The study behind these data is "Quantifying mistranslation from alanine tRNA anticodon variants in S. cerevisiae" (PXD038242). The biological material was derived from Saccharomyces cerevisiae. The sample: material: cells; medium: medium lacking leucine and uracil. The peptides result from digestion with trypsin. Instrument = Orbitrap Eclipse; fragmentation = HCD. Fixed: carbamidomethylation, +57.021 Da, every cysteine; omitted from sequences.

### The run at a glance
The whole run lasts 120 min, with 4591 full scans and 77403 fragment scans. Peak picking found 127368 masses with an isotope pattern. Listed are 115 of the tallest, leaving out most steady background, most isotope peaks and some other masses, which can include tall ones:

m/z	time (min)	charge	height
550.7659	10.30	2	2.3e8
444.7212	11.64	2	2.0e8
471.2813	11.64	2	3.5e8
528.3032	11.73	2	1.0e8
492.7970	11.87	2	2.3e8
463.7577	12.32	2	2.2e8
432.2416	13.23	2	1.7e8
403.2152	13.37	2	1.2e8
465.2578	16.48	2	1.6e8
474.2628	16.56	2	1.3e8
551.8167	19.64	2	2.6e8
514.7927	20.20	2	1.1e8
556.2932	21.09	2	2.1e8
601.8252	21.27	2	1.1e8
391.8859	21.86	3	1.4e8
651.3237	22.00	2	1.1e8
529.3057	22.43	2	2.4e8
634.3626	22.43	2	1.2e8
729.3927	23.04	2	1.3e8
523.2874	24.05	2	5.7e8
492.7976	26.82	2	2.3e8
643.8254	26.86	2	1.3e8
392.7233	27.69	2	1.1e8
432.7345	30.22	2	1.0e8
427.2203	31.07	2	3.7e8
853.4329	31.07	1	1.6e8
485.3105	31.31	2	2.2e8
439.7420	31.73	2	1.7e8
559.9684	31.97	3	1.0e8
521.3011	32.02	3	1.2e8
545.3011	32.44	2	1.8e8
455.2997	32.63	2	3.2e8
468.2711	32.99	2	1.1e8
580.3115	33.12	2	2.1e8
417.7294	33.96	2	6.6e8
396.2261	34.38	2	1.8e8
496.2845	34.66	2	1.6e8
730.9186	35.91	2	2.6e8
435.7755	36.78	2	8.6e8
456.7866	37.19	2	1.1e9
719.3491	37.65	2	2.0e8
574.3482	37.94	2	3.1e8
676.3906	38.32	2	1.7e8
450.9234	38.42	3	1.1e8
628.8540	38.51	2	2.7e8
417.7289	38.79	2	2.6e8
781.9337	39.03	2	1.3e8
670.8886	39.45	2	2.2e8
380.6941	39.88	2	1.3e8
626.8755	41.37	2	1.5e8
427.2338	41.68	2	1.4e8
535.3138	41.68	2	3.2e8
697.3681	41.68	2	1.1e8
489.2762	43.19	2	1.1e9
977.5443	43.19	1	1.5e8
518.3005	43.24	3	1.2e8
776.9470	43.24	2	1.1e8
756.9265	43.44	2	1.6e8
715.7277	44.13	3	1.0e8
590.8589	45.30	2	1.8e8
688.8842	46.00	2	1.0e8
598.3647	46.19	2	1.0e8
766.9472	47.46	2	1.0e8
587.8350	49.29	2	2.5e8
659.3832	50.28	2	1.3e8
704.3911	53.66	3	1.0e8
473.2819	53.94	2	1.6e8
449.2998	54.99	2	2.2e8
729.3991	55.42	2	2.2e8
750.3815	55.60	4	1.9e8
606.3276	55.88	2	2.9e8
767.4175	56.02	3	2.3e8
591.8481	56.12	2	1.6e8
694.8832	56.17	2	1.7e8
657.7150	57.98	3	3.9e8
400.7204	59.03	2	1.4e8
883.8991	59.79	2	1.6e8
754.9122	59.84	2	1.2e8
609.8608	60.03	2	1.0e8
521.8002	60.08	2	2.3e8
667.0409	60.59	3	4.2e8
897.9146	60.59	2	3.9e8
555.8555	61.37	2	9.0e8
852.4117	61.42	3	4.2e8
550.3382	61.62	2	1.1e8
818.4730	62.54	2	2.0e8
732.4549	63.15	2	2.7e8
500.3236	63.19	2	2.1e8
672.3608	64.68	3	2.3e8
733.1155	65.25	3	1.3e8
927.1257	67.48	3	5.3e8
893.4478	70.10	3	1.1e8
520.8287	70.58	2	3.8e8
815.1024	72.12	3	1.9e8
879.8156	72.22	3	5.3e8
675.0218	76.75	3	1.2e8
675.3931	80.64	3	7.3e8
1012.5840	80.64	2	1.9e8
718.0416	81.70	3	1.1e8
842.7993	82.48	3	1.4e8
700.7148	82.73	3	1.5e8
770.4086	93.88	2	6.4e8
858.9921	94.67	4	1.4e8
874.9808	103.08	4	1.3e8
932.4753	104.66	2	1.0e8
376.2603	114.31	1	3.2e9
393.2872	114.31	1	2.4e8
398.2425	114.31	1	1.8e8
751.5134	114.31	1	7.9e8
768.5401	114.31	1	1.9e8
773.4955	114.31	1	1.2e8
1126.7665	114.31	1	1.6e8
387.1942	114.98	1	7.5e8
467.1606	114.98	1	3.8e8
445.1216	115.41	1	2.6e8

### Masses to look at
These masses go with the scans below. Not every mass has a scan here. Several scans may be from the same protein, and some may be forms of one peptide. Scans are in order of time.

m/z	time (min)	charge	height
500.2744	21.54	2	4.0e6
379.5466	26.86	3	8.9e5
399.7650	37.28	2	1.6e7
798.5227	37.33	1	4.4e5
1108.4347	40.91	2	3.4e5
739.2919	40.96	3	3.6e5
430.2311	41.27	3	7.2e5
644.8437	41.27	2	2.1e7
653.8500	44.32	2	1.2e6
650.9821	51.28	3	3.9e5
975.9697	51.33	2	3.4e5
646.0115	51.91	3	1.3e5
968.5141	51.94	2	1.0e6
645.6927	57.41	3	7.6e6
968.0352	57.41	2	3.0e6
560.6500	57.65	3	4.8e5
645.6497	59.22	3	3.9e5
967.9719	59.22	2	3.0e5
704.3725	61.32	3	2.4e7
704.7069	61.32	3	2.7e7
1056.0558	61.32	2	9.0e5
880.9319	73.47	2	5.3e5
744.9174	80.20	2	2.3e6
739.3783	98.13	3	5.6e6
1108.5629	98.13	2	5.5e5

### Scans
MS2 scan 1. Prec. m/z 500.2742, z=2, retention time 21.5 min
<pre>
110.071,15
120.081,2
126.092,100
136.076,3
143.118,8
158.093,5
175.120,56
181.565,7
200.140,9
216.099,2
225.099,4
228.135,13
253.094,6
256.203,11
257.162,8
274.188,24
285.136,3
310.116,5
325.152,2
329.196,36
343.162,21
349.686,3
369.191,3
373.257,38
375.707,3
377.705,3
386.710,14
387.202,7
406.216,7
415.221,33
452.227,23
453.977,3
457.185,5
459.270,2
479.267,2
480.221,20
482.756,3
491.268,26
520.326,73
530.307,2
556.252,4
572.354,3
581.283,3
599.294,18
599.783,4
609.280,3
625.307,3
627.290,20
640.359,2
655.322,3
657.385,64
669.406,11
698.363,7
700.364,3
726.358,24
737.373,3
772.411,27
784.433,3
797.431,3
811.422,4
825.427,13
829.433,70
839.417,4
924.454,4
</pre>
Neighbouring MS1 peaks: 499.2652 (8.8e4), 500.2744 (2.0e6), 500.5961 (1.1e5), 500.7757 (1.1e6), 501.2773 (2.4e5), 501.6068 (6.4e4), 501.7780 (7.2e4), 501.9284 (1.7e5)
Annotation:
175.120  y1 +R
274.188  y2 +V
373.257  y3 +V
520.326  y4 +F
657.385  y5 +H
329.196  y5 2+
772.411  y6 +D
386.710  y6 2+
829.433  y7 +G
415.221  y7 2+
228.135  b2 +K(+42.01)G
343.162  b3 +D
480.221  b4 +H
627.290  b5 +F
726.358  b6 +V
825.427  b7 +V
158.093  y1-NH3
257.162  y2-NH3
640.359  y5-NH3
377.705  y6-H2O 2+
811.422  y7-H2O
406.216  y7-H2O 2+
325.152  b3-H2O
609.280  b5-H2O
143.118  a1
200.140  a2
452.227  a4
599.294  a5
698.363  a6
797.431  a7
491.268  p-H2O 2+
225.099  int(DH-CO)
253.094  int(DH)
285.136  int(HF)
310.116  int(GDH)
457.185  int(GDHF)
110.071  imm H
120.081  imm F
126.092  imm K(ac)-NH3
Leading candidate: K(+42.01)GDHFVVR
Reliability: 90%
Also possible: (+42.01)-KGDHFVVR (10%)
The fragments leave the site open.
Protein: Cell division control protein 48 (CDC48, P25694)

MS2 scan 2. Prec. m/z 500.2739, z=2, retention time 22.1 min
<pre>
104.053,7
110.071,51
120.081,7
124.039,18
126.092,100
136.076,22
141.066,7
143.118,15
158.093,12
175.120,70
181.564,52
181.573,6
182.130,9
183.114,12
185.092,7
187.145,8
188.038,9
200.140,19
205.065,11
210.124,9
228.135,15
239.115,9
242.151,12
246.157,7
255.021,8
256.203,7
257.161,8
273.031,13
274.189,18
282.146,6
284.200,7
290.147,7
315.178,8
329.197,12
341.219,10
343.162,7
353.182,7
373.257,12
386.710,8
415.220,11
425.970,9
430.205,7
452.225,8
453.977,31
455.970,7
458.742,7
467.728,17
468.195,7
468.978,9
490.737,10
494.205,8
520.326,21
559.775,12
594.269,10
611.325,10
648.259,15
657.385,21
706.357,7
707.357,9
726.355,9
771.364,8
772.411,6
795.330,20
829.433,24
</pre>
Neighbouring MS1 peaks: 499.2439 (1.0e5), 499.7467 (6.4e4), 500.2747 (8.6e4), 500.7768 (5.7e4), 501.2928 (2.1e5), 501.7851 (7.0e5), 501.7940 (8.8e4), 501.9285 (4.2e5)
The same precursor as scan 1. Shared peaks include scan 1's y3, y4, y5, y5 2+, y6, y6 2+, y7 and y7 2+.
Annotation:
175.120  y1 +R
274.189  y2 +V
373.257  y3 +V
520.326  y4 +F
657.385  y5 +H
329.197  y5 2+
772.411  y6 +D
386.710  y6 2+
829.433  y7 +G
415.220  y7 2+
228.135  b2 +K(+42.01)G
343.162  b3 +D
726.355  b6 +HFV
158.093  y1-NH3
257.161  y2-NH3
210.124  b2-H2O
143.118  a1
200.140  a2
110.071  imm H
120.081  imm F
126.092  imm K(ac)-NH3
Leading candidate: K(+42.01)GDHFVVR
Reliability: 85%
Also possible: (+42.01)-KGDHFVVR (10%)
The fragments leave the site open.
Protein: Cell division control protein 48 (CDC48, P25694)

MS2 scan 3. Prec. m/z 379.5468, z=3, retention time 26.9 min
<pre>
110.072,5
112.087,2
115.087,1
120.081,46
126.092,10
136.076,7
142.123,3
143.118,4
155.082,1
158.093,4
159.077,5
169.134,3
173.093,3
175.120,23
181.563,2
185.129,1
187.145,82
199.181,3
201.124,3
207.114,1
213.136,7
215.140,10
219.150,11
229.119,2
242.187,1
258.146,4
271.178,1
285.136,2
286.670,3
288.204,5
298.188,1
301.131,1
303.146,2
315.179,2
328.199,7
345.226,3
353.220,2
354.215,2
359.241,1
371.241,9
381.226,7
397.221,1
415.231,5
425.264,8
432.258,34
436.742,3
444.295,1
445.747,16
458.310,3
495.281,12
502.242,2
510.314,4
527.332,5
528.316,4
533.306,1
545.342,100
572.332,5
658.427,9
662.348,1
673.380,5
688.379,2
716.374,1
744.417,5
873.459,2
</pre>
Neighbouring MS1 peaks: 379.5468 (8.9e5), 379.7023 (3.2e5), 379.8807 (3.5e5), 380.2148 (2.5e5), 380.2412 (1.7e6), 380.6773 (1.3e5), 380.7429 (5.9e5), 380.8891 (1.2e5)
Annotation:
175.120  y1 +R
371.241  y3 +PV
381.226  y6 2+ +AYR
445.747  y7 2+ +E
495.281  y8 2+ +V
158.093  y1-NH3
354.215  y3-NH3
510.314  y4-NH3
673.380  y5-NH3
744.417  y6-NH3
873.459  y7-NH3
436.742  y7-H2O 2+
219.150  a2
112.087  imm R-NH3
120.081  imm F
136.076  imm Y
Leading candidate: FVEAYRPVR
Reliability: 99%
Protein: Cell division control protein 48 (CDC48, P25694)

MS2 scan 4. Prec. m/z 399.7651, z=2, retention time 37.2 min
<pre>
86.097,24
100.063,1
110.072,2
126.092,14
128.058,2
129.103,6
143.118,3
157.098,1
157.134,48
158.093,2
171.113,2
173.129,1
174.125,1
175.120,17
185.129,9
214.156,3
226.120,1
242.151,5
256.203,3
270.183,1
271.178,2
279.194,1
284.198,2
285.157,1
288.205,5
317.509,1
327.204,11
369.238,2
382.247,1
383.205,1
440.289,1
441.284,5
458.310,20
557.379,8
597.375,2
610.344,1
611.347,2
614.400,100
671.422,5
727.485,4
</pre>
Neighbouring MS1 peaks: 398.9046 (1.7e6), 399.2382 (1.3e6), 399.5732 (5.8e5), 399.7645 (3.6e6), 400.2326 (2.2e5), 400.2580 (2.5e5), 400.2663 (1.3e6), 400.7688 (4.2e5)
Annotation:
175.120  y1 +R
288.205  y2 +L
458.310  y3 +K(+42.01)
557.379  y4 +V
279.194  y4 2+
614.400  y5 +G
727.485  y6 +L
185.129  b2 +AL
242.151  b3 +G
158.093  y1-NH3
271.178  y2-NH3
441.284  y3-NH3
597.375  y5-NH3
157.134  a2
214.156  a3
129.103  int(GV-CO)
157.098  int(GV)
171.113  int(LG)
256.203  int(K(+42.01)L-CO)
270.183  int(VK(+42.01))
284.198  int(K(+42.01)L)
327.204  int(GVK(+42.01))
440.289  int(LGVK(+42.01))
86.097  imm L/I
126.092  imm K(ac)-NH3
143.118  imm K(ac)
Leading candidate: ALGVK(+42.01)LR
Reliability: 99%
Protein: Multiprotein-bridging factor 1 (MBF1, O14467)

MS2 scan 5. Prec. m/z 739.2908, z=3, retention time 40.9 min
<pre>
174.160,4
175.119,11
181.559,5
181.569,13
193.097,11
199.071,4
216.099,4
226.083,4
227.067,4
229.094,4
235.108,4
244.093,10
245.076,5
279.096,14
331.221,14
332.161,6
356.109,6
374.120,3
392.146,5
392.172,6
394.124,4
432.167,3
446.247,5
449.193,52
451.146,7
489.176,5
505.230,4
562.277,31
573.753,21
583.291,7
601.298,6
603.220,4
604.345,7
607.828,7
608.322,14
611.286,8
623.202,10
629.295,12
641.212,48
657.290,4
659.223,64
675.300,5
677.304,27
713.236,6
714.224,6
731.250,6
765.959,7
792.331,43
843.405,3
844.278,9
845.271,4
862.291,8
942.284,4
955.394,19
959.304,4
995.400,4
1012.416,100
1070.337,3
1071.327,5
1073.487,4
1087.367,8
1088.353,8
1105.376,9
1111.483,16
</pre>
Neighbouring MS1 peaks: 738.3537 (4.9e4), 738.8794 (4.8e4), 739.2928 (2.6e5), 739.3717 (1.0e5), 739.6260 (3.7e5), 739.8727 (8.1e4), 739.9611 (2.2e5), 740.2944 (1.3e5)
Annotation:
175.119  y1 +R
392.172  y3 +GC
449.193  y4 +G
562.277  y5 +I
677.304  y6 +D
792.331  y7 +D
955.394  y8 +Y
1012.416  y9 +G
1111.483  y10 +V
245.076  b2 +ED
374.120  b3 +E
731.250  b6 +ENN
862.291  b7 +M
1105.376  b9 +NE
432.167  y4-NH3
227.067  b2-H2O
356.109  b3-H2O
713.236  b6-H2O
714.224  b6-NH3
844.278  b7-H2O
845.271  b7-NH3
959.304  b8-NH3
1087.367  b9-H2O
1088.353  b9-NH3
216.099  int(EN-CO)
226.083  int(EN-H2O)
229.094  int(NN)
244.093  int(EN)
279.096  int(YD)
394.124  int(YDD)
451.146  int(GYDD)
489.176  int(ENNM)
Leading candidate: EDEENNMNEVGYDDIGGCR
Reliability: 99%
Protein: Cell division control protein 48 (CDC48, P25694)

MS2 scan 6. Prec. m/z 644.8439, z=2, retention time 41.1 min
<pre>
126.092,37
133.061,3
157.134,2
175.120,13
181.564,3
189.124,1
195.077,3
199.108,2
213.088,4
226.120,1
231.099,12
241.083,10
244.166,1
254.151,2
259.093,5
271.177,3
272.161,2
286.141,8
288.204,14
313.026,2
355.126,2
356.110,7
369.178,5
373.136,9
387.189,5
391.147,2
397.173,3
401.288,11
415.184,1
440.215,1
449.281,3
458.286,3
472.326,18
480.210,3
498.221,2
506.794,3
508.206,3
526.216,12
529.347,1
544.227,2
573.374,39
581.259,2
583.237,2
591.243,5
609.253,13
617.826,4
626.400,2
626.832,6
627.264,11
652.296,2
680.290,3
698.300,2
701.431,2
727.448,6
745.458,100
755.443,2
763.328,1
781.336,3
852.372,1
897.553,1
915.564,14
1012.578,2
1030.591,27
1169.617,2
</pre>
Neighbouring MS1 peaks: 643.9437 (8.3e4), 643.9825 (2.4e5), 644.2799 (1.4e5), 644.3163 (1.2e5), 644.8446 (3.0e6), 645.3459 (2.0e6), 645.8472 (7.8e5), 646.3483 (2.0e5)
Annotation:
175.120  y1 +R
288.204  y2 +L
401.288  y3 +I
472.326  y4 +A
573.374  y5 +T
745.458  y7 +TA
915.564  y8 +K(+42.01)
458.286  y8 2+
1030.591  y9 +D
259.093  b2 +EE
544.227  b4 +DK(+42.01)
271.177  y2-NH3
626.400  y6-H2O
727.448  y7-H2O
897.553  y8-H2O
449.281  y8-H2O 2+
1012.578  y9-H2O
506.794  y9-H2O 2+
241.083  b2-H2O
356.110  b3-H2O
526.216  b4-H2O
627.264  b5-H2O
698.300  b6-H2O
231.099  a2
244.166  int(K(+42.01)T-CO)
254.151  int(K(+42.01)T-H2O)
272.161  int(K(+42.01)T)
286.141  int(DK(+42.01))
369.178  int(DK(+42.01)T-H2O)
387.189  int(DK(+42.01)T)
397.173  int(EDK(+42.01)-H2O)
415.184  int(EDK(+42.01))
126.092  imm K(ac)-NH3
Leading candidate: EEDK(+42.01)TATAILR
Reliability: 99%
Protein: Cell division control protein 48 (CDC48, P25694)

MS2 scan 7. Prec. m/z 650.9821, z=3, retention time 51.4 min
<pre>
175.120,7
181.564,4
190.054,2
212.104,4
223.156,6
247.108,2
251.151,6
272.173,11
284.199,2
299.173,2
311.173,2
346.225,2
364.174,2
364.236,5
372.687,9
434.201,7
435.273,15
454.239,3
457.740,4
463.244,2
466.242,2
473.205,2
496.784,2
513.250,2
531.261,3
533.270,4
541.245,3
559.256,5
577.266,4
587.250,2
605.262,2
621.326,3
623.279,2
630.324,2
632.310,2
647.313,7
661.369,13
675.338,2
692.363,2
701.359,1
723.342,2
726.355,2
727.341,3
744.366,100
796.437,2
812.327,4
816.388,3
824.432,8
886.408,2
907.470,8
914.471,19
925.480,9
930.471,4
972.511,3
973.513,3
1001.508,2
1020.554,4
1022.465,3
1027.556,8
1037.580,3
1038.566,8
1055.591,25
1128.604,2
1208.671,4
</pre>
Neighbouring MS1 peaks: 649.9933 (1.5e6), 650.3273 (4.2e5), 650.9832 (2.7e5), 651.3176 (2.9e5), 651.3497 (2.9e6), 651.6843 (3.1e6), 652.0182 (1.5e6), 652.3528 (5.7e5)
Annotation:
175.120  y1 +R
272.173  y2 +P
630.324  y6
701.359  y7 +A
816.388  y8 +D
190.054  b1 +(+42.01)-M(+15.99)
812.327  b6
1022.465  b8 +PL
Leading candidate: (+42.01)-M(+15.99)GEEHK(+42.01)PLLDASGVDPR
Reliability: 90%
Protein: Cell division control protein 48 (CDC48, P25694)

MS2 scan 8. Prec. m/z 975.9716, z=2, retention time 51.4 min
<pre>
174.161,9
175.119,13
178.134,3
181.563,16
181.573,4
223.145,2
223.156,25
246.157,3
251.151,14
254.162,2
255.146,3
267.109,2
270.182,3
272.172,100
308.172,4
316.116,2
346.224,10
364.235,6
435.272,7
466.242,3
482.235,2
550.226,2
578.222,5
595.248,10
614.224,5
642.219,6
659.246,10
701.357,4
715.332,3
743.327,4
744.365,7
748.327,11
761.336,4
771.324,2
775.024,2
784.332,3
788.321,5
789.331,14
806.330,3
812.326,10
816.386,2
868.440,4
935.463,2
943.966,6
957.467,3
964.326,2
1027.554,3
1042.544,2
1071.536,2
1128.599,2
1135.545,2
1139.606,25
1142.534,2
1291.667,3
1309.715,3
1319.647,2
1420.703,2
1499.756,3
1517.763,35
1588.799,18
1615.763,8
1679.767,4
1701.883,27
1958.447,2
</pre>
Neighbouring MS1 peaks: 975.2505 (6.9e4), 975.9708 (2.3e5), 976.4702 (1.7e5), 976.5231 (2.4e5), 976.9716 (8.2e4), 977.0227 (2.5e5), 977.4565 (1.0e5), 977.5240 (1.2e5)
Same neutral mass as scan 7, in a different charge state and at about the same time. Recurring here: scan 7's b6, y1, y2, y7 and y8.
Annotation:
175.119  y1 +R
272.172  y2 +P
701.357  y7
816.386  y8 +D
1139.606  y11 +PLL
1309.715  y12 +K(+42.01)
642.219  b5
812.326  b6 +K(+42.01)
1135.545  b9 +PLL
1679.767  b15
254.162  y2-H2O
255.146  y2-NH3
578.222  b5-CH4SO
748.327  b6-CH4SO
1615.763  b15-CH4SO
614.224  a5
784.332  a6
943.966  p-CH4SO 2+
316.116  int(GEE)
Leading candidate: (+42.01)-M(+15.99)GEEHK(+42.01)PLLDASGVDPR
Reliability: 90%
Protein: Cell division control protein 48 (CDC48, P25694)

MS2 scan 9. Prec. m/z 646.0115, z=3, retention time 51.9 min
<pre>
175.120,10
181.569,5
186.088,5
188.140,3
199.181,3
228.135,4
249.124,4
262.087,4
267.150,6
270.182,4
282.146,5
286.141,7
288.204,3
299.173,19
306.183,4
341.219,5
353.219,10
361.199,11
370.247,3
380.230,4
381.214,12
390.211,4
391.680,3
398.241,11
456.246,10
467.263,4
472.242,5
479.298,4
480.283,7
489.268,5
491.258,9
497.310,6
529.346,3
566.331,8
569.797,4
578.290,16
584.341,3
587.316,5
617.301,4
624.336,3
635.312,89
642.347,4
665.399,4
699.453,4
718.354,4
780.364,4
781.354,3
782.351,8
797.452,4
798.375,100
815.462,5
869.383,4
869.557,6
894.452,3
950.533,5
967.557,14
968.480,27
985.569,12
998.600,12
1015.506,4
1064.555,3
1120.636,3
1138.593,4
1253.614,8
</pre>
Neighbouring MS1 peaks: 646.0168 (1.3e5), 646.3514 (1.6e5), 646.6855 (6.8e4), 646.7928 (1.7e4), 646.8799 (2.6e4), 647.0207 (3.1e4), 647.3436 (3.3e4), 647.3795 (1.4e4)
Annotation:
175.120  y1 +R
390.211  y3 +NT
491.258  y4 +T
578.290  y5 +S
635.312  y6 +G
798.375  y7 +Y
968.480  y8 +K(+42.01)
1138.593  y9 +K(+42.01)
569.797  y9 2+
1253.614  y10 +D
186.088  b2 +QG
299.173  b3 +L
398.241  b4 +V
497.310  b5 +V
584.341  b6 +S
617.301  y6-H2O
780.364  y7-H2O
781.354  y7-NH3
282.146  b3-NH3
380.230  b4-H2O
381.214  b4-NH3
479.298  b5-H2O
480.283  b5-NH3
566.331  b6-H2O
665.399  b7-H2O
950.533  b9-H2O
1120.636  b10-H2O
370.247  a4
270.182  int(GLV)
286.141  int(DK(+42.01))
341.219  int(K(+42.01)K(+42.01))
456.246  int(DK(+42.01)K(+42.01))
472.242  int(SVDK(+42.01))
Leading candidate: QGLVVSVDK(+42.01)K(+42.01)YGSTNTR
Reliability: 90%
Protein: Multiprotein-bridging factor 1 (MBF1, O14467)

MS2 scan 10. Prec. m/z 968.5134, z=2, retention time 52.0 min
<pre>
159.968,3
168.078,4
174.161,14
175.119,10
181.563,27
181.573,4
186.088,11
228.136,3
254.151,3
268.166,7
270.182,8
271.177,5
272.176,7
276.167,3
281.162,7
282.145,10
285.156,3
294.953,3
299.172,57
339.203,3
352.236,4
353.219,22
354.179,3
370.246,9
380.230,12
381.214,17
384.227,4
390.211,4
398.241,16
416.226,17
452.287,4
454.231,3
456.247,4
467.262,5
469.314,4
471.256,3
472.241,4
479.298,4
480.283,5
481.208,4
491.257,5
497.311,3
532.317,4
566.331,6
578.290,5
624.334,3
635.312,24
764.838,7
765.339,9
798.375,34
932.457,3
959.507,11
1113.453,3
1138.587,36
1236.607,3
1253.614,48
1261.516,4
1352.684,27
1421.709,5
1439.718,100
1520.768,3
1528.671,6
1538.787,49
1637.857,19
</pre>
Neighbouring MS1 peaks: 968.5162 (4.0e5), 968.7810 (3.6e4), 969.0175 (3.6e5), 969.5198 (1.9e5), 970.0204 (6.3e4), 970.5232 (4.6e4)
The same neutral mass as scan 9, at another charge and at about the same time. The peaks in common include scan 9's y1, y3, y4, y5, y6, y7, y9 and y10.
Annotation:
175.119  y1 +R
276.167  y2 +T
390.211  y3 +N
491.257  y4 +T
578.290  y5 +S
635.312  y6 +G
798.375  y7 +Y
1138.587  y9 +K(+42.01)K(+42.01)
1253.614  y10 +D
1352.684  y11 +V
1439.718  y12 +S
1538.787  y13 +V
1637.857  y14 +V
186.088  b2 +QG
299.172  b3 +L
398.241  b4 +V
497.311  b5 +V
1421.709  y12-H2O
1520.768  y13-H2O
168.078  b2-H2O
281.162  b3-H2O
282.145  b3-NH3
380.230  b4-H2O
381.214  b4-NH3
479.298  b5-H2O
480.283  b5-NH3
566.331  b6-H2O
271.177  a3
370.246  a4
469.314  a5
959.507  p-H2O 2+
270.182  int(GLV)
456.247  int(DK(+42.01)K(+42.01))
472.241  int(SVDK(+42.01))
Leading candidate: QGLVVSVDK(+42.01)K(+42.01)YGSTNTR
Reliability: 90%
Protein: Multiprotein-bridging factor 1 (MBF1, O14467)

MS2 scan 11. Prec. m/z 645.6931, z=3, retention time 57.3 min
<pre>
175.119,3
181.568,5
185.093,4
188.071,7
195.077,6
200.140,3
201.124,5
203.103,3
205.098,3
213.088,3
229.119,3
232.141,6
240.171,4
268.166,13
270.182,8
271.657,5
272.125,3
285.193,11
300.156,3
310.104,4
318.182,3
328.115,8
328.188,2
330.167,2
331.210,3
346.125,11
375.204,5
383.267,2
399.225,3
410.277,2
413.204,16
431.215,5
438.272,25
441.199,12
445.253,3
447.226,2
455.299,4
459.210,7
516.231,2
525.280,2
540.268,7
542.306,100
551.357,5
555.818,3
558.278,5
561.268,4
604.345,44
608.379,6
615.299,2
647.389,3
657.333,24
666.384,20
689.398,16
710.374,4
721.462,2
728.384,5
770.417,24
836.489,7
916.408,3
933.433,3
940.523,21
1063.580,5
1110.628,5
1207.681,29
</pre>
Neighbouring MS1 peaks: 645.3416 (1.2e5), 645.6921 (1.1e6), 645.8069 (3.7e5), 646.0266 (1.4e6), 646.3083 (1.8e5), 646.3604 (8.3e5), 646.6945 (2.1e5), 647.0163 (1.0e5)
Annotation:
175.119  y1 +R
232.141  y2 +G
331.210  y3 +V
445.253  y4 +N
542.306  y5 +P
271.657  y5 2+
657.333  y6 +D
770.417  y7 +L
940.523  y8 +K(+42.01)
1110.628  y9 +K(+42.01)
555.818  y9 2+
1207.681  y10 +P
604.345  y10 2+
689.398  y11 2+ +K(+42.01)
346.125  b3 +ETD
459.210  b4 +I
558.278  b5 +V
728.384  b6 +K(+42.01)
525.280  y5-NH3
213.088  b2-H2O
328.115  b3-H2O
441.199  b4-H2O
540.268  b5-H2O
710.374  b6-H2O
203.103  a2
431.215  a4
201.124  int(DI-CO)
229.119  int(DI)
240.171  int(K(+42.01)P-CO)
268.166  int(K(+42.01)P)
270.182  int(VK(+42.01))
328.188  int(DIV)
330.167  int(TDI)
383.267  int(IVK(+42.01))
399.225  int(K(+42.01)LD)
438.272  int(K(+42.01)PK(+42.01))
551.357  int(PK(+42.01)K(+42.01)L)
608.379  int(K(+42.01)PK(+42.01)K(+42.01))
666.384  int(PK(+42.01)K(+42.01)LD)
Leading candidate: ETDIVK(+42.01)PK(+42.01)K(+42.01)LDPNVGR
Reliability: 90%
Protein: Multiprotein-bridging factor 1 (MBF1, O14467)

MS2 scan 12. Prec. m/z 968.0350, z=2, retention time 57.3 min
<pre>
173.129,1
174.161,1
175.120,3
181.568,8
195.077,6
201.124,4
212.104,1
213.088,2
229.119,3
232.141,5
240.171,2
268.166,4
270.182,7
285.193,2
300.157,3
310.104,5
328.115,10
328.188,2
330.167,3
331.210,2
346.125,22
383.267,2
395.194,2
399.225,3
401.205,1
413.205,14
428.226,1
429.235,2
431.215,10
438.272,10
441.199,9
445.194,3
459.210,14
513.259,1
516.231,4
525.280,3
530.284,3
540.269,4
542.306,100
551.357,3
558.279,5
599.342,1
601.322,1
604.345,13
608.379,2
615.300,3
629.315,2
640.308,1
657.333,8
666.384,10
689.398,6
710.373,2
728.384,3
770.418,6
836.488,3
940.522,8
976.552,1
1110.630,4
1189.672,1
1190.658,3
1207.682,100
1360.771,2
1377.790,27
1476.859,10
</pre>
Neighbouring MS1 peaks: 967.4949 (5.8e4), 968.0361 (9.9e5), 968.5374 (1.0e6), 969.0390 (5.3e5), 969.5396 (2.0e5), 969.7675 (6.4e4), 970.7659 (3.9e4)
Same neutral mass as scan 11, at another charge and at about the same time. The peaks in common include scan 11's y5, y6, y7, y8, y9, y10, y10 2+ and y11 2+.
Annotation:
175.120  y1 +R
232.141  y2 +G
331.210  y3 +V
542.306  y5 +PN
657.333  y6 +D
770.418  y7 +L
940.522  y8 +K(+42.01)
1110.630  y9 +K(+42.01)
1207.682  y10 +P
604.345  y10 2+
1377.790  y11 +K(+42.01)
689.398  y11 2+
1476.859  y12 +V
346.125  b3 +ETD
459.210  b4 +I
558.279  b5 +V
728.384  b6 +K(+42.01)
428.226  y4-NH3
525.280  y5-NH3
640.308  y6-NH3
1189.672  y10-H2O
1190.658  y10-NH3
1360.771  y11-NH3
213.088  b2-H2O
328.115  b3-H2O
441.199  b4-H2O
540.269  b5-H2O
710.373  b6-H2O
431.215  a4
530.284  a5
201.124  int(DI-CO)
212.104  int(PN)
229.119  int(DI)
240.171  int(K(+42.01)P-CO)
268.166  int(K(+42.01)P)
270.182  int(VK(+42.01))
328.188  int(DIV)
330.167  int(TDI)
383.267  int(IVK(+42.01))
399.225  int(K(+42.01)LD)
429.235  int(TDIV)
438.272  int(K(+42.01)PK(+42.01))
551.357  int(PK(+42.01)K(+42.01)L)
608.379  int(K(+42.01)PK(+42.01)K(+42.01))
666.384  int(PK(+42.01)K(+42.01)LD)
Leading candidate: ETDIVK(+42.01)PK(+42.01)K(+42.01)LDPNVGR
Reliability: 90%
Protein: Multiprotein-bridging factor 1 (MBF1, O14467)

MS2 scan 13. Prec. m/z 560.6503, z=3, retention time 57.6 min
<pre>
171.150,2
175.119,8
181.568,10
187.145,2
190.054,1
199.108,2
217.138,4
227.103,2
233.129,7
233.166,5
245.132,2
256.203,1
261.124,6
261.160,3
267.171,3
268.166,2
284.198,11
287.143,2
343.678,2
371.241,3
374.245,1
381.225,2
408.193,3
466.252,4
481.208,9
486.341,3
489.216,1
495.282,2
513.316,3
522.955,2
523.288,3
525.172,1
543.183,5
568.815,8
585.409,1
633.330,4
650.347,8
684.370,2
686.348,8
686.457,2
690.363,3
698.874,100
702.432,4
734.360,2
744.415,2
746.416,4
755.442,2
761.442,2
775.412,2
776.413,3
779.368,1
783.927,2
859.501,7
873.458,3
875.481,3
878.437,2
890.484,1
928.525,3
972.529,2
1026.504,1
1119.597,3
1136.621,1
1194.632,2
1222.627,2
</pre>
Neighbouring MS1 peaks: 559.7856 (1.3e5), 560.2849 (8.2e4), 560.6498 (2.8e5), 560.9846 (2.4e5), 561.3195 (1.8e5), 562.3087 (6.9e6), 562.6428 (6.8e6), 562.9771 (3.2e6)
Compared with scan 3, this peptide measures about 543.31 Da heavier. The peaks in common include scan 3's y1, y3, y6 2+ and y8 2+.
Annotation:
175.119  y1 +R
371.241  y3 +PV
761.442  y6 +AYR
381.225  y6 2+
890.484  y7 +E
495.282  y8 2+ +V
1136.621  y9 +F
568.815  y9 2+
650.347  y10 2+ +Y
698.874  y11 2+ +P
466.252  y11 3+
783.927  y12 2+ +K(+42.01)
522.955  y12 3+
284.198  b2 +LK(+42.01)
744.415  y6-NH3
873.458  y7-NH3
1119.597  y9-NH3
690.363  y11-NH3 2+
775.412  y12-NH3 2+
267.171  b2-NH3
972.529  b8-H2O
256.203  a2
233.129  int(PY-CO)
261.124  int(PY)
268.166  int(K(+42.01)P)
408.193  int(PYF)
523.288  y12 3+ isotope
Leading candidate: LK(+42.01)PYFVEAYRPVR
Reliability: 99%
Protein: Cell division control protein 48 (CDC48, P25694)

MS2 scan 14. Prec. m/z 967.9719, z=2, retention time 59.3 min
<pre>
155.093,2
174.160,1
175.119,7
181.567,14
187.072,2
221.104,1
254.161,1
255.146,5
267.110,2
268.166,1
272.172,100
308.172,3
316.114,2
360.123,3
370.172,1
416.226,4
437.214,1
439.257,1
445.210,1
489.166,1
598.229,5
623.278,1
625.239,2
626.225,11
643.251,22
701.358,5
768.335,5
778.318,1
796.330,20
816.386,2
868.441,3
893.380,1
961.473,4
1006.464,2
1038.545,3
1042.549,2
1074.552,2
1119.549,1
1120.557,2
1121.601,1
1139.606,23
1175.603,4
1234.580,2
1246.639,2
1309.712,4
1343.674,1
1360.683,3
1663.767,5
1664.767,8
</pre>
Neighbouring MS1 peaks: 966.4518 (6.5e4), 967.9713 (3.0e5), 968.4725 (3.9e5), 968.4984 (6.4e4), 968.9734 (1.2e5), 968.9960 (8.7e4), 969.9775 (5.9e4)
Compared with scan 7, the neutral mass is about 16.00 Da lighter. Recurring here: scan 7's y1, y2, y7 and y8. Shifted by that mass: that scan's b6 to 796.330, b8 to 1006.464.
Annotation:
175.119  y1 +R
272.172  y2 +P
701.358  y7
816.386  y8 +D
1042.549  y10 +LL
1139.606  y11 +P
1309.712  y12 +K(+42.01)
360.123  b3 +(+42.01)-MGE
489.166  b4 +E
626.225  b5 +H
796.330  b6 +K(+42.01)
893.380  b7 +P
1006.464  b8 +L
1119.549  b9 +L
1234.580  b10 +D
1663.767  b15
254.161  y2-H2O
255.146  y2-NH3
370.172  y3-NH3
1121.601  y11-H2O
778.318  b6-H2O
598.229  a5
768.335  a6
187.072  int(GE)
267.110  int(EH)
268.166  int(K(+42.01)P)
308.172  int(HK(+42.01))
316.114  int(GEE)
437.214  int(EHK(+42.01))
439.257  int(PLLD)
1664.767  b15 isotope
Leading candidate: (+42.01)-MGEEHK(+42.01)PLLDASGVDPR
Reliability: 99%
Protein: Cell division control protein 48 (CDC48, P25694)

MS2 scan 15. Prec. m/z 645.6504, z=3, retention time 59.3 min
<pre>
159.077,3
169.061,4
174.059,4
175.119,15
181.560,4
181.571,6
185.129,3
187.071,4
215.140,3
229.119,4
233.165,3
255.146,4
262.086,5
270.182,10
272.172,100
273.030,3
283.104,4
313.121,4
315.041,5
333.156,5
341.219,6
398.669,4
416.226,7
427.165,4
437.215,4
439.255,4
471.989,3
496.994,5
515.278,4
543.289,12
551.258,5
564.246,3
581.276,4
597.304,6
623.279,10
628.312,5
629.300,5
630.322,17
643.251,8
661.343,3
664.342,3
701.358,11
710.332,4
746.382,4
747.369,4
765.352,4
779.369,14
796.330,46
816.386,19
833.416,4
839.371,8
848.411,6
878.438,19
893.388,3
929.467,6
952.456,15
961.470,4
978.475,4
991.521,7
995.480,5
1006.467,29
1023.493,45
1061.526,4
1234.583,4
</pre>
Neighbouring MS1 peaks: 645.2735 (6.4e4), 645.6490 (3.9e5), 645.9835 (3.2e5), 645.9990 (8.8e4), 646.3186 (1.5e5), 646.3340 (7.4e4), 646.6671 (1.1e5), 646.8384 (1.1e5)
Same neutral mass as scan 14, in a different charge state and at about the same time. Shared peaks include that scan's b6, b7, b8, b10, y1, y2, y7 and y8.
Annotation:
175.119  y1 +R
272.172  y2 +P
543.289  y5 +GVD
630.322  y6 +S
701.358  y7 +A
816.386  y8 +D
929.467  y9 +L
174.059  b1 +(+42.01)-M
796.330  b6
398.669  b6 2+
893.388  b7 +P
1006.467  b8 +L
1234.583  b10 +LD
255.146  y2-NH3
978.475  a8
159.077  int(AS)
169.061  int(GE-H2O)
187.071  int(GE)
229.119  int(LD)
437.215  int(EHK(+42.01))
439.255  int(PLLD)
Leading candidate: (+42.01)-MGEEHK(+42.01)PLLDASGVDPR
Reliability: 99%
Protein: Cell division control protein 48 (CDC48, P25694)

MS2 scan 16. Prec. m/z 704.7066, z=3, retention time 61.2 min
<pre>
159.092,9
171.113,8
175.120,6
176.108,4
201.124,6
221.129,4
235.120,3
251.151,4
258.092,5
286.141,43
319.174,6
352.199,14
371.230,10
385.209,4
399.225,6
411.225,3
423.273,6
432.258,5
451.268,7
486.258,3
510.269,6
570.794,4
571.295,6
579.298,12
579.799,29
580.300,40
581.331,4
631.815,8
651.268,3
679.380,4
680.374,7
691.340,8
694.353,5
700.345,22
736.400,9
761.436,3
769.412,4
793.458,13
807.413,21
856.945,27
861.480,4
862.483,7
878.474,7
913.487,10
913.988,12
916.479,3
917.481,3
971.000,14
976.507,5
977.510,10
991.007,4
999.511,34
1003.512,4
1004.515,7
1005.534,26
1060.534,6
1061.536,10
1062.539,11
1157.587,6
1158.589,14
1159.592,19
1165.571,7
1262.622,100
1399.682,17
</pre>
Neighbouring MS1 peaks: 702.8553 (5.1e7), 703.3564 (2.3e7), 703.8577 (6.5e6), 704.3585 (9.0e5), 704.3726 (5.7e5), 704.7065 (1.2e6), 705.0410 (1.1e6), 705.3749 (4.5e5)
Annotation:
175.120  y1 +R
510.269  y4 +YAT
680.374  y5 +K(+42.01)
793.458  y6 +I
1005.534  y8 +PD
1165.571  y9 +C
1262.622  y10 +P
631.815  y10 2+
1399.682  y11 +H
700.345  y11 2+
807.413  y13 2+ +TI
856.945  y14 2+ +V
913.487  y15 2+ +L
971.000  y16 2+ +D
999.511  y17 2+ +G
171.113  b2 +LG
286.141  b3 +D
399.225  b4 +L
691.340  y11-H2O 2+
991.007  y17-NH3 2+
581.331  b6-H2O
371.230  a4
201.124  int(VT)
235.120  int(HP)
251.151  int(IH)
258.092  int(PC)
352.199  int(TIH)
385.209  int(GDLV)
451.268  int(VTIH)
913.988  y15 2+ isotope
Leading candidate: LGDLVTIHPCPDIK(+42.01)YATR via the M+1 peak
Reliability: 99%
Protein: Cell division control protein 48 (CDC48, P25694)

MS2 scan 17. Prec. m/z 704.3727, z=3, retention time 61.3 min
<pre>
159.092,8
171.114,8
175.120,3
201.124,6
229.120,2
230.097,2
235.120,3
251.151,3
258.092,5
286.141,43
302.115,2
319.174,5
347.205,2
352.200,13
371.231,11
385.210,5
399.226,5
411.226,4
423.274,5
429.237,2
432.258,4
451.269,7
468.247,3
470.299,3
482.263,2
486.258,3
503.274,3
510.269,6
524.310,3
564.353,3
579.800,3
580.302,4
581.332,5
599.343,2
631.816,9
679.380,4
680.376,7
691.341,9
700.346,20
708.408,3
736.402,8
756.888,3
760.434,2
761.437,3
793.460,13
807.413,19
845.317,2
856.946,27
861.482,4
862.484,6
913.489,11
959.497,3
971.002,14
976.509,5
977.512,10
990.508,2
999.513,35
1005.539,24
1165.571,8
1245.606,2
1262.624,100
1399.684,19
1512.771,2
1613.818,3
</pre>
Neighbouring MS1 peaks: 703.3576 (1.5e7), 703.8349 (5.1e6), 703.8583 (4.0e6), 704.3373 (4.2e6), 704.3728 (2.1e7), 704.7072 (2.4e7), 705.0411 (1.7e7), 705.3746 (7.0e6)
Annotation:
175.120  y1 +R
347.205  y3 +AT
510.269  y4 +Y
680.376  y5 +K(+42.01)
793.460  y6 +I
1005.539  y8 +PD
503.274  y8 2+
1165.571  y9 +C
1262.624  y10 +P
631.816  y10 2+
1399.684  y11 +H
700.346  y11 2+
1512.771  y12 +I
756.888  y12 2+
1613.818  y13 +T
807.413  y13 2+
856.946  y14 2+ +V
913.489  y15 2+ +L
971.002  y16 2+ +D
999.513  y17 2+ +G
171.114  b2 +LG
286.141  b3 +D
399.226  b4 +L
599.343  b6 +VT
1245.606  y10-NH3
691.341  y11-H2O 2+
990.508  y17-H2O 2+
581.332  b6-H2O
371.231  a4
201.124  int(VT)
229.120  int(DL)
230.097  int(PC-CO)
235.120  int(HP)
251.151  int(IH)
258.092  int(PC)
352.200  int(TIH)
385.210  int(GDLV)
429.237  int(DLVT)
451.269  int(VTIH)
Leading candidate: LGDLVTIHPCPDIK(+42.01)YATR
Reliability: 99%
Protein: Cell division control protein 48 (CDC48, P25694)

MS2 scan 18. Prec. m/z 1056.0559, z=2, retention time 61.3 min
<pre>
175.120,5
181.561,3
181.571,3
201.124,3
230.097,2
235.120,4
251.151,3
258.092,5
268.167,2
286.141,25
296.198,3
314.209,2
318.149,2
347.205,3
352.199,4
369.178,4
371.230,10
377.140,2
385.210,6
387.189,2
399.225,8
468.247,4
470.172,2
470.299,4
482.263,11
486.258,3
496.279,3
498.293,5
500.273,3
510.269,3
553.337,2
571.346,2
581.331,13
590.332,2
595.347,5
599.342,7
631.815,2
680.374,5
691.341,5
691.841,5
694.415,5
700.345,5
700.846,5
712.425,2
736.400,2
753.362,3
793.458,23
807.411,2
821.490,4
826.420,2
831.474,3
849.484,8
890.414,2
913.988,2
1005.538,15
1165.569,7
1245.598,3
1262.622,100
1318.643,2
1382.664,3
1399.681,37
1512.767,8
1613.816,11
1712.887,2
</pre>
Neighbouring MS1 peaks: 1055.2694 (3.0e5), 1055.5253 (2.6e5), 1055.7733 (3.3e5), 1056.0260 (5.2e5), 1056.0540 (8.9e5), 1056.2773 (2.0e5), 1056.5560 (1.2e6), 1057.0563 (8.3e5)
The same neutral mass as scan 17, in a different charge state and at about the same time. Shared peaks include that scan's y9, y10, y10 2+, y11, y11 2+, y12, y13 and y13 2+.
Annotation:
175.120  y1 +R
347.205  y3 +AT
510.269  y4 +Y
680.374  y5 +K(+42.01)
793.458  y6 +I
1005.538  y8 +PD
1165.569  y9 +C
1262.622  y10 +P
631.815  y10 2+
1399.681  y11 +H
700.345  y11 2+
1512.767  y12 +I
1613.816  y13 +T
807.411  y13 2+
1712.887  y14 +V
286.141  b3 +LGD
399.225  b4 +L
498.293  b5 +V
599.342  b6 +T
712.425  b7 +I
849.484  b8 +H
1318.643  b12
1245.598  y10-NH3
1382.664  y11-NH3
691.341  y11-H2O 2+
581.331  b6-H2O
694.415  b7-H2O
831.474  b8-H2O
371.230  a4
470.299  a5
571.346  a6
821.490  a8
201.124  int(VT)
230.097  int(PC-CO)
235.120  int(HP)
251.151  int(IH)
258.092  int(PC)
296.198  int(LVT-H2O)
314.209  int(LVT)
352.199  int(TIH)
385.210  int(GDLV)
470.172  int(PCPD)
496.279  int(PDIK(+42.01))
753.362  int(PCPDIK(+42.01))
691.841  y11-H2O 2+ isotope
700.846  y11 2+ isotope
Leading candidate: LGDLVTIHPCPDIK(+42.01)YATR
Reliability: 99%
Protein: Cell division control protein 48 (CDC48, P25694)

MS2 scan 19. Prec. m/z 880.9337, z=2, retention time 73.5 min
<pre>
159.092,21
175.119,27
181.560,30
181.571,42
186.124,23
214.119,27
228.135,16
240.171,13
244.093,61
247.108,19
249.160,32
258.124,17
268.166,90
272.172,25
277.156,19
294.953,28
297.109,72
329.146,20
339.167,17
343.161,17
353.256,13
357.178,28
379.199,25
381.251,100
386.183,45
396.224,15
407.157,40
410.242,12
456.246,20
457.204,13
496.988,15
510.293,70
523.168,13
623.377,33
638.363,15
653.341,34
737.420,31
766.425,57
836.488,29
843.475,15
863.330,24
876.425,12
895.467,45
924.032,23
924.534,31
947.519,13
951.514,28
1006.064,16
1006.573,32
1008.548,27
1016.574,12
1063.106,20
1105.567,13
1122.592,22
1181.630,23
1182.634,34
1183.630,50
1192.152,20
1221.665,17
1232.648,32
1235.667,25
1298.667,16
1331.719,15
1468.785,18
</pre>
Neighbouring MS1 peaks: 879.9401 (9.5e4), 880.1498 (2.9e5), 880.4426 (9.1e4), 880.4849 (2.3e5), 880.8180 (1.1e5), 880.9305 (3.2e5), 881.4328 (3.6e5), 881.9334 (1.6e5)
Annotation:
297.109  y2 +YD
258.124  b2 +WA
386.183  b3 +Q
653.341  b5 +PK(+42.01)
766.425  b6 +I
895.467  b7 +E
1008.548  b8 +I
1122.592  b9 +N
1221.665  b10 +V
407.157  y3-H2O
523.168  y4-NH3
1105.567  b9-NH3
329.146  int(NVD)
339.167  int(EIN-H2O)
343.161  int(VDQ)
357.178  int(EIN)
381.251  int(PK(+42.01)I)
396.224  int(QPK(+42.01))
456.246  int(EINV)
457.204  int(NVDQ)
510.293  int(PK(+42.01)IE)
623.377  int(PK(+42.01)IEI)
737.420  int(PK(+42.01)IEIN)
159.092  imm W
Leading candidate: WAQPK(+42.01)IEINVDQYD
Reliability: 99%
Protein: Signal peptidase complex subunit 1 (SPC1, P46965)

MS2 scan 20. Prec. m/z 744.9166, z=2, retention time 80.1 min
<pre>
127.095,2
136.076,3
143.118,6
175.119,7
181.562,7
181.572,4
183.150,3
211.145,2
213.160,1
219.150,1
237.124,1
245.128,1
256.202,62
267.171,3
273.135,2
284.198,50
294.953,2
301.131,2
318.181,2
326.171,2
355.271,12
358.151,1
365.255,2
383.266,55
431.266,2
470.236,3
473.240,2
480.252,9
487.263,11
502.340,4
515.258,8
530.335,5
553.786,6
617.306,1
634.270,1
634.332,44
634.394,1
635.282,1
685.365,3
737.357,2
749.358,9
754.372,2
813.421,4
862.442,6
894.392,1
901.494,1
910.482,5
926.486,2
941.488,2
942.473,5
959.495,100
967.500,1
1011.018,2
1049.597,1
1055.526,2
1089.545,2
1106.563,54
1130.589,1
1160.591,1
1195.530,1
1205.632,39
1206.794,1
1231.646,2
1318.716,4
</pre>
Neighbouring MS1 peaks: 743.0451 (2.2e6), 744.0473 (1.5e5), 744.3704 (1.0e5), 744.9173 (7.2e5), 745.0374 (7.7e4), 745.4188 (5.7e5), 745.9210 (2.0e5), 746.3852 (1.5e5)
Annotation:
175.119  y1 +R
487.263  y4 +PSQ
634.332  y5 +F
749.358  y6 +D
862.442  y7 +I
959.495  y8 +P
480.252  y8 2+
1106.563  y9 +F
553.786  y9 2+
1205.632  y10 +V
1318.716  y11 +L
284.198  b2 +K(+42.01)L
383.266  b3 +V
530.335  b4 +F
470.236  y4-NH3
617.306  y5-NH3
941.488  y8-H2O
942.473  y8-NH3
1089.545  y9-NH3
267.171  b2-NH3
365.255  b3-H2O
143.118  a1
256.202  a2
355.271  a3
502.340  a4
183.150  int(PI-CO)
211.145  int(PI)
213.160  int(LV)
245.128  int(FP)
326.171  int(PID)
473.240  int(FPID)
Leading candidate: K(+42.01)LVFPIDFPSQR
Reliability: 99%
Protein: Signal peptidase complex subunit 1 (SPC1, P46965)

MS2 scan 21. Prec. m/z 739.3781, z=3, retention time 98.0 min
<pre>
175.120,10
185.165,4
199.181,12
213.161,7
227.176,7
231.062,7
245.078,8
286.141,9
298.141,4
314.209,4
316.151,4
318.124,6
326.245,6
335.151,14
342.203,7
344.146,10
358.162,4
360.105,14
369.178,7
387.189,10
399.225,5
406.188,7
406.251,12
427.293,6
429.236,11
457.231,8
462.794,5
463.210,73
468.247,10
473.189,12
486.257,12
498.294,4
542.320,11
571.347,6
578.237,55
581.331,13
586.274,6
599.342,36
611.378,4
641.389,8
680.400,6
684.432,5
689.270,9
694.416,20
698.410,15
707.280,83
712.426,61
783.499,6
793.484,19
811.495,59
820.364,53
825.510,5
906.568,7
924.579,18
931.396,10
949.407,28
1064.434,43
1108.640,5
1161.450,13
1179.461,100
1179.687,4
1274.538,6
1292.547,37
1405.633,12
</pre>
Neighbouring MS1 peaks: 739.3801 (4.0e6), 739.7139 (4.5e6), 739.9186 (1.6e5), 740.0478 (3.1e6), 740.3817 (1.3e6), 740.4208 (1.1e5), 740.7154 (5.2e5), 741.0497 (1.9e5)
Annotation:
175.120  y1 +R
335.151  y2 +C
406.188  y3 +A
463.210  y4 +G
578.237  y5 +D
707.280  y6 +E
820.364  y7 +L
949.407  y8 +E
1064.434  y9 +D
1179.461  y10 +D
1292.547  y11 +I
1405.633  y12 +L
286.141  b2 +K(+42.01)D
387.189  b3 +T
486.257  b4 +V
599.342  b5 +L
712.426  b6 +I
811.495  b7 +V
406.251  b7 2+
924.579  b8 +L
462.794  b8 2+
318.124  y2-NH3
689.270  y6-H2O
931.396  y8-H2O
1161.450  y10-H2O
1274.538  y11-H2O
369.178  b3-H2O
468.247  b4-H2O
581.331  b5-H2O
694.416  b6-H2O
793.484  b7-H2O
906.568  b8-H2O
571.347  a5
684.432  a6
783.499  a7
185.165  int(VL-CO)
199.181  int(LI-CO)
213.161  int(VL)
227.176  int(LI)
231.062  int(DD)
245.078  int(DE)
298.141  int(DTV-H2O)
314.209  int(TVL)
316.151  int(DTV)
326.245  int(VLI)
342.203  int(LID)
344.146  int(IDD)
358.162  int(DEL)
360.105  int(DDE)
427.293  int(TVLI)
429.236  int(DTVL)
457.231  int(LIDD)
473.189  int(IDDE)
Leading candidate: K(+42.01)DTVLIVLIDDELEDGACR
Reliability: 70%
Also possible: (+42.01)-KDTVLIVLIDDELEDGACR (25%)
The fragments leave the site open.
Protein: Cell division control protein 48 (CDC48, P25694)

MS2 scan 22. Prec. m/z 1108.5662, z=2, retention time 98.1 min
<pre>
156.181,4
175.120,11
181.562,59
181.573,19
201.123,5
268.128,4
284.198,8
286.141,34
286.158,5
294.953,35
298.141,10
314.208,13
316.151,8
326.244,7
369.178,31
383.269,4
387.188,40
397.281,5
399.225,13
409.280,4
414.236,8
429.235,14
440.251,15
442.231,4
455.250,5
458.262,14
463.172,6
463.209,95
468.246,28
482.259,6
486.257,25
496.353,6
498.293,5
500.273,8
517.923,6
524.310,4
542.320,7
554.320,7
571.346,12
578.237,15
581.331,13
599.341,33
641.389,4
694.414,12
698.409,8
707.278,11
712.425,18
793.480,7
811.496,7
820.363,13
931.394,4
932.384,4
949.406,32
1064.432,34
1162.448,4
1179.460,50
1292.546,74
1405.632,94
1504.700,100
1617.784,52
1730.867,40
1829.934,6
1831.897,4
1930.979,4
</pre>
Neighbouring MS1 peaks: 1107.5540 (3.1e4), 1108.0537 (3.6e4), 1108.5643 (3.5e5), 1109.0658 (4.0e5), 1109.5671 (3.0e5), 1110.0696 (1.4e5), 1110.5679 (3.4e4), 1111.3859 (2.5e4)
Annotation:
175.120  y1 +R
463.209  y4 +GAC
578.237  y5 +D
707.278  y6 +E
820.363  y7 +L
949.406  y8 +E
1064.432  y9 +D
1179.460  y10 +D
1292.546  y11 +I
1405.632  y12 +L
1504.700  y13 +V
1617.784  y14 +I
1730.867  y15 +L
1829.934  y16 +V
1930.979  y17 +T
286.141  b2 +K(+42.01)D
387.188  b3 +T
486.257  b4 +V
599.341  b5 +L
712.425  b6 +I
811.496  b7 +V
931.394  y8-H2O
932.384  y8-NH3
268.128  b2-H2O
369.178  b3-H2O
468.246  b4-H2O
581.331  b5-H2O
694.414  b6-H2O
793.480  b7-H2O
458.262  a4
571.346  a5
201.123  int(TV)
298.141  int(DTV-H2O)
314.208  int(TVL)
316.151  int(DTV)
326.244  int(VLI)
429.235  int(DTVL)
Leading candidate: K(+42.01)DTVLIVLIDDELEDGACR
Reliability: 99%
Protein: Cell division control protein 48 (CDC48, P25694)

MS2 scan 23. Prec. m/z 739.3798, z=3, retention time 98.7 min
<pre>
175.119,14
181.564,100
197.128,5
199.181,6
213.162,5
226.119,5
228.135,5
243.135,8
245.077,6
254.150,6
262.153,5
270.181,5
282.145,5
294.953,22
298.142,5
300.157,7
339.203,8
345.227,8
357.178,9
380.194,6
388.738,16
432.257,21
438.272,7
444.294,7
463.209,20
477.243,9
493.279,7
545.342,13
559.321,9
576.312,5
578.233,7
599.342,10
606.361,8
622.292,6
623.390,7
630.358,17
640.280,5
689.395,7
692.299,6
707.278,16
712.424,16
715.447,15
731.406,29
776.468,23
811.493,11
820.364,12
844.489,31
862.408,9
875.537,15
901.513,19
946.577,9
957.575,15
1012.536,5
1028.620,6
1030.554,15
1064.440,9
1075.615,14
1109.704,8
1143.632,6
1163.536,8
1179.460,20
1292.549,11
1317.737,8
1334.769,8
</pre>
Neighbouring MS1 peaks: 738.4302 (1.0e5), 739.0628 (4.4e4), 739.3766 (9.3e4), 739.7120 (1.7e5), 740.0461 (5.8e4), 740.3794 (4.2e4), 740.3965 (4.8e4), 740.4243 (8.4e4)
Same neutral mass as scan 22, at another charge. Recurring here: that scan's y1, y4, y5, y6, y7, y9, y10 and y11.
Annotation:
175.119  y1 +R
463.209  y4 +GAC
578.233  y5 +D
707.278  y6 +E
820.364  y7 +L
1064.440  y9 +DE
1179.460  y10 +D
1292.549  y11 +I
599.342  b5
712.424  b6 +I
811.493  b7 +V
Leading candidate: K(+42.01)DTVLIVLIDDELEDGACR
Reliability: 98%
Protein: Cell division control protein 48 (CDC48, P25694)

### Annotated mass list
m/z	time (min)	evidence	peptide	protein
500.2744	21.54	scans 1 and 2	K(+42.01)GDHFVVR (site uncertain)	CDC48
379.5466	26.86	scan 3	FVEAYRPVR	CDC48
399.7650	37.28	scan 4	ALGVK(+42.01)LR	MBF1
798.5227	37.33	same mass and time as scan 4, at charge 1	ALGVK(+42.01)LR	MBF1
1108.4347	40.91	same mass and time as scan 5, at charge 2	EDEENNMNEVGYDDIGGCR	CDC48
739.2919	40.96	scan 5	EDEENNMNEVGYDDIGGCR	CDC48
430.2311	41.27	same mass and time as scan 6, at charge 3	EEDK(+42.01)TATAILR	CDC48
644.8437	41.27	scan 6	EEDK(+42.01)TATAILR	CDC48
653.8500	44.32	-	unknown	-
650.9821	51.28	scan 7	(+42.01)-M(+15.99)GEEHK(+42.01)PLLDASGVDPR	CDC48
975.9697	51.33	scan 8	(+42.01)-M(+15.99)GEEHK(+42.01)PLLDASGVDPR	CDC48
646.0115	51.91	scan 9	QGLVVSVDK(+42.01)K(+42.01)YGSTNTR	MBF1
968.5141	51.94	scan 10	QGLVVSVDK(+42.01)K(+42.01)YGSTNTR	MBF1
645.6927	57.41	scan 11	ETDIVK(+42.01)PK(+42.01)K(+42.01)LDPNVGR	MBF1
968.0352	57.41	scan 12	ETDIVK(+42.01)PK(+42.01)K(+42.01)LDPNVGR	MBF1
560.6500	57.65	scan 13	LK(+42.01)PYFVEAYRPVR	CDC48
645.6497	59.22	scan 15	(+42.01)-MGEEHK(+42.01)PLLDASGVDPR	CDC48
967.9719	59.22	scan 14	(+42.01)-MGEEHK(+42.01)PLLDASGVDPR	CDC48
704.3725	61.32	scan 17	LGDLVTIHPCPDIK(+42.01)YATR	CDC48
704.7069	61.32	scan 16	LGDLVTIHPCPDIK(+42.01)YATR via the M+1 peak	CDC48
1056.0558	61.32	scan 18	LGDLVTIHPCPDIK(+42.01)YATR	CDC48
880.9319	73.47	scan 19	WAQPK(+42.01)IEINVDQYD	SPC1
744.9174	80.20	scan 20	K(+42.01)LVFPIDFPSQR	SPC1
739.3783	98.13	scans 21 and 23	K(+42.01)DTVLIVLIDDELEDGACR	CDC48
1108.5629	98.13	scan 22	K(+42.01)DTVLIVLIDDELEDGACR	CDC48

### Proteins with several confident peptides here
- Scans 1, 2, 3, 5, 6, 7, 8, 13, 14, 15, 16, 17, 18, 21, 22 and 23: 8 peptides of Cell division control protein 48 (CDC48, P25694). These scans cover residues 1-28, 75-93, 106-123, 145-165 and 202-220 of its 835 residues.
- Scans 4, 9, 10, 11 and 12: 3 peptides of Multiprotein-bridging factor 1 (MBF1, O14467). These scans cover residues 38-54, 68-83 and 131-137 of its 151 residues.
- Scans 19 and 20: 2 peptides of Signal peptidase complex subunit 1 (SPC1, P46965). These scans cover residues 11-22 and 81-94 of its 94 residues.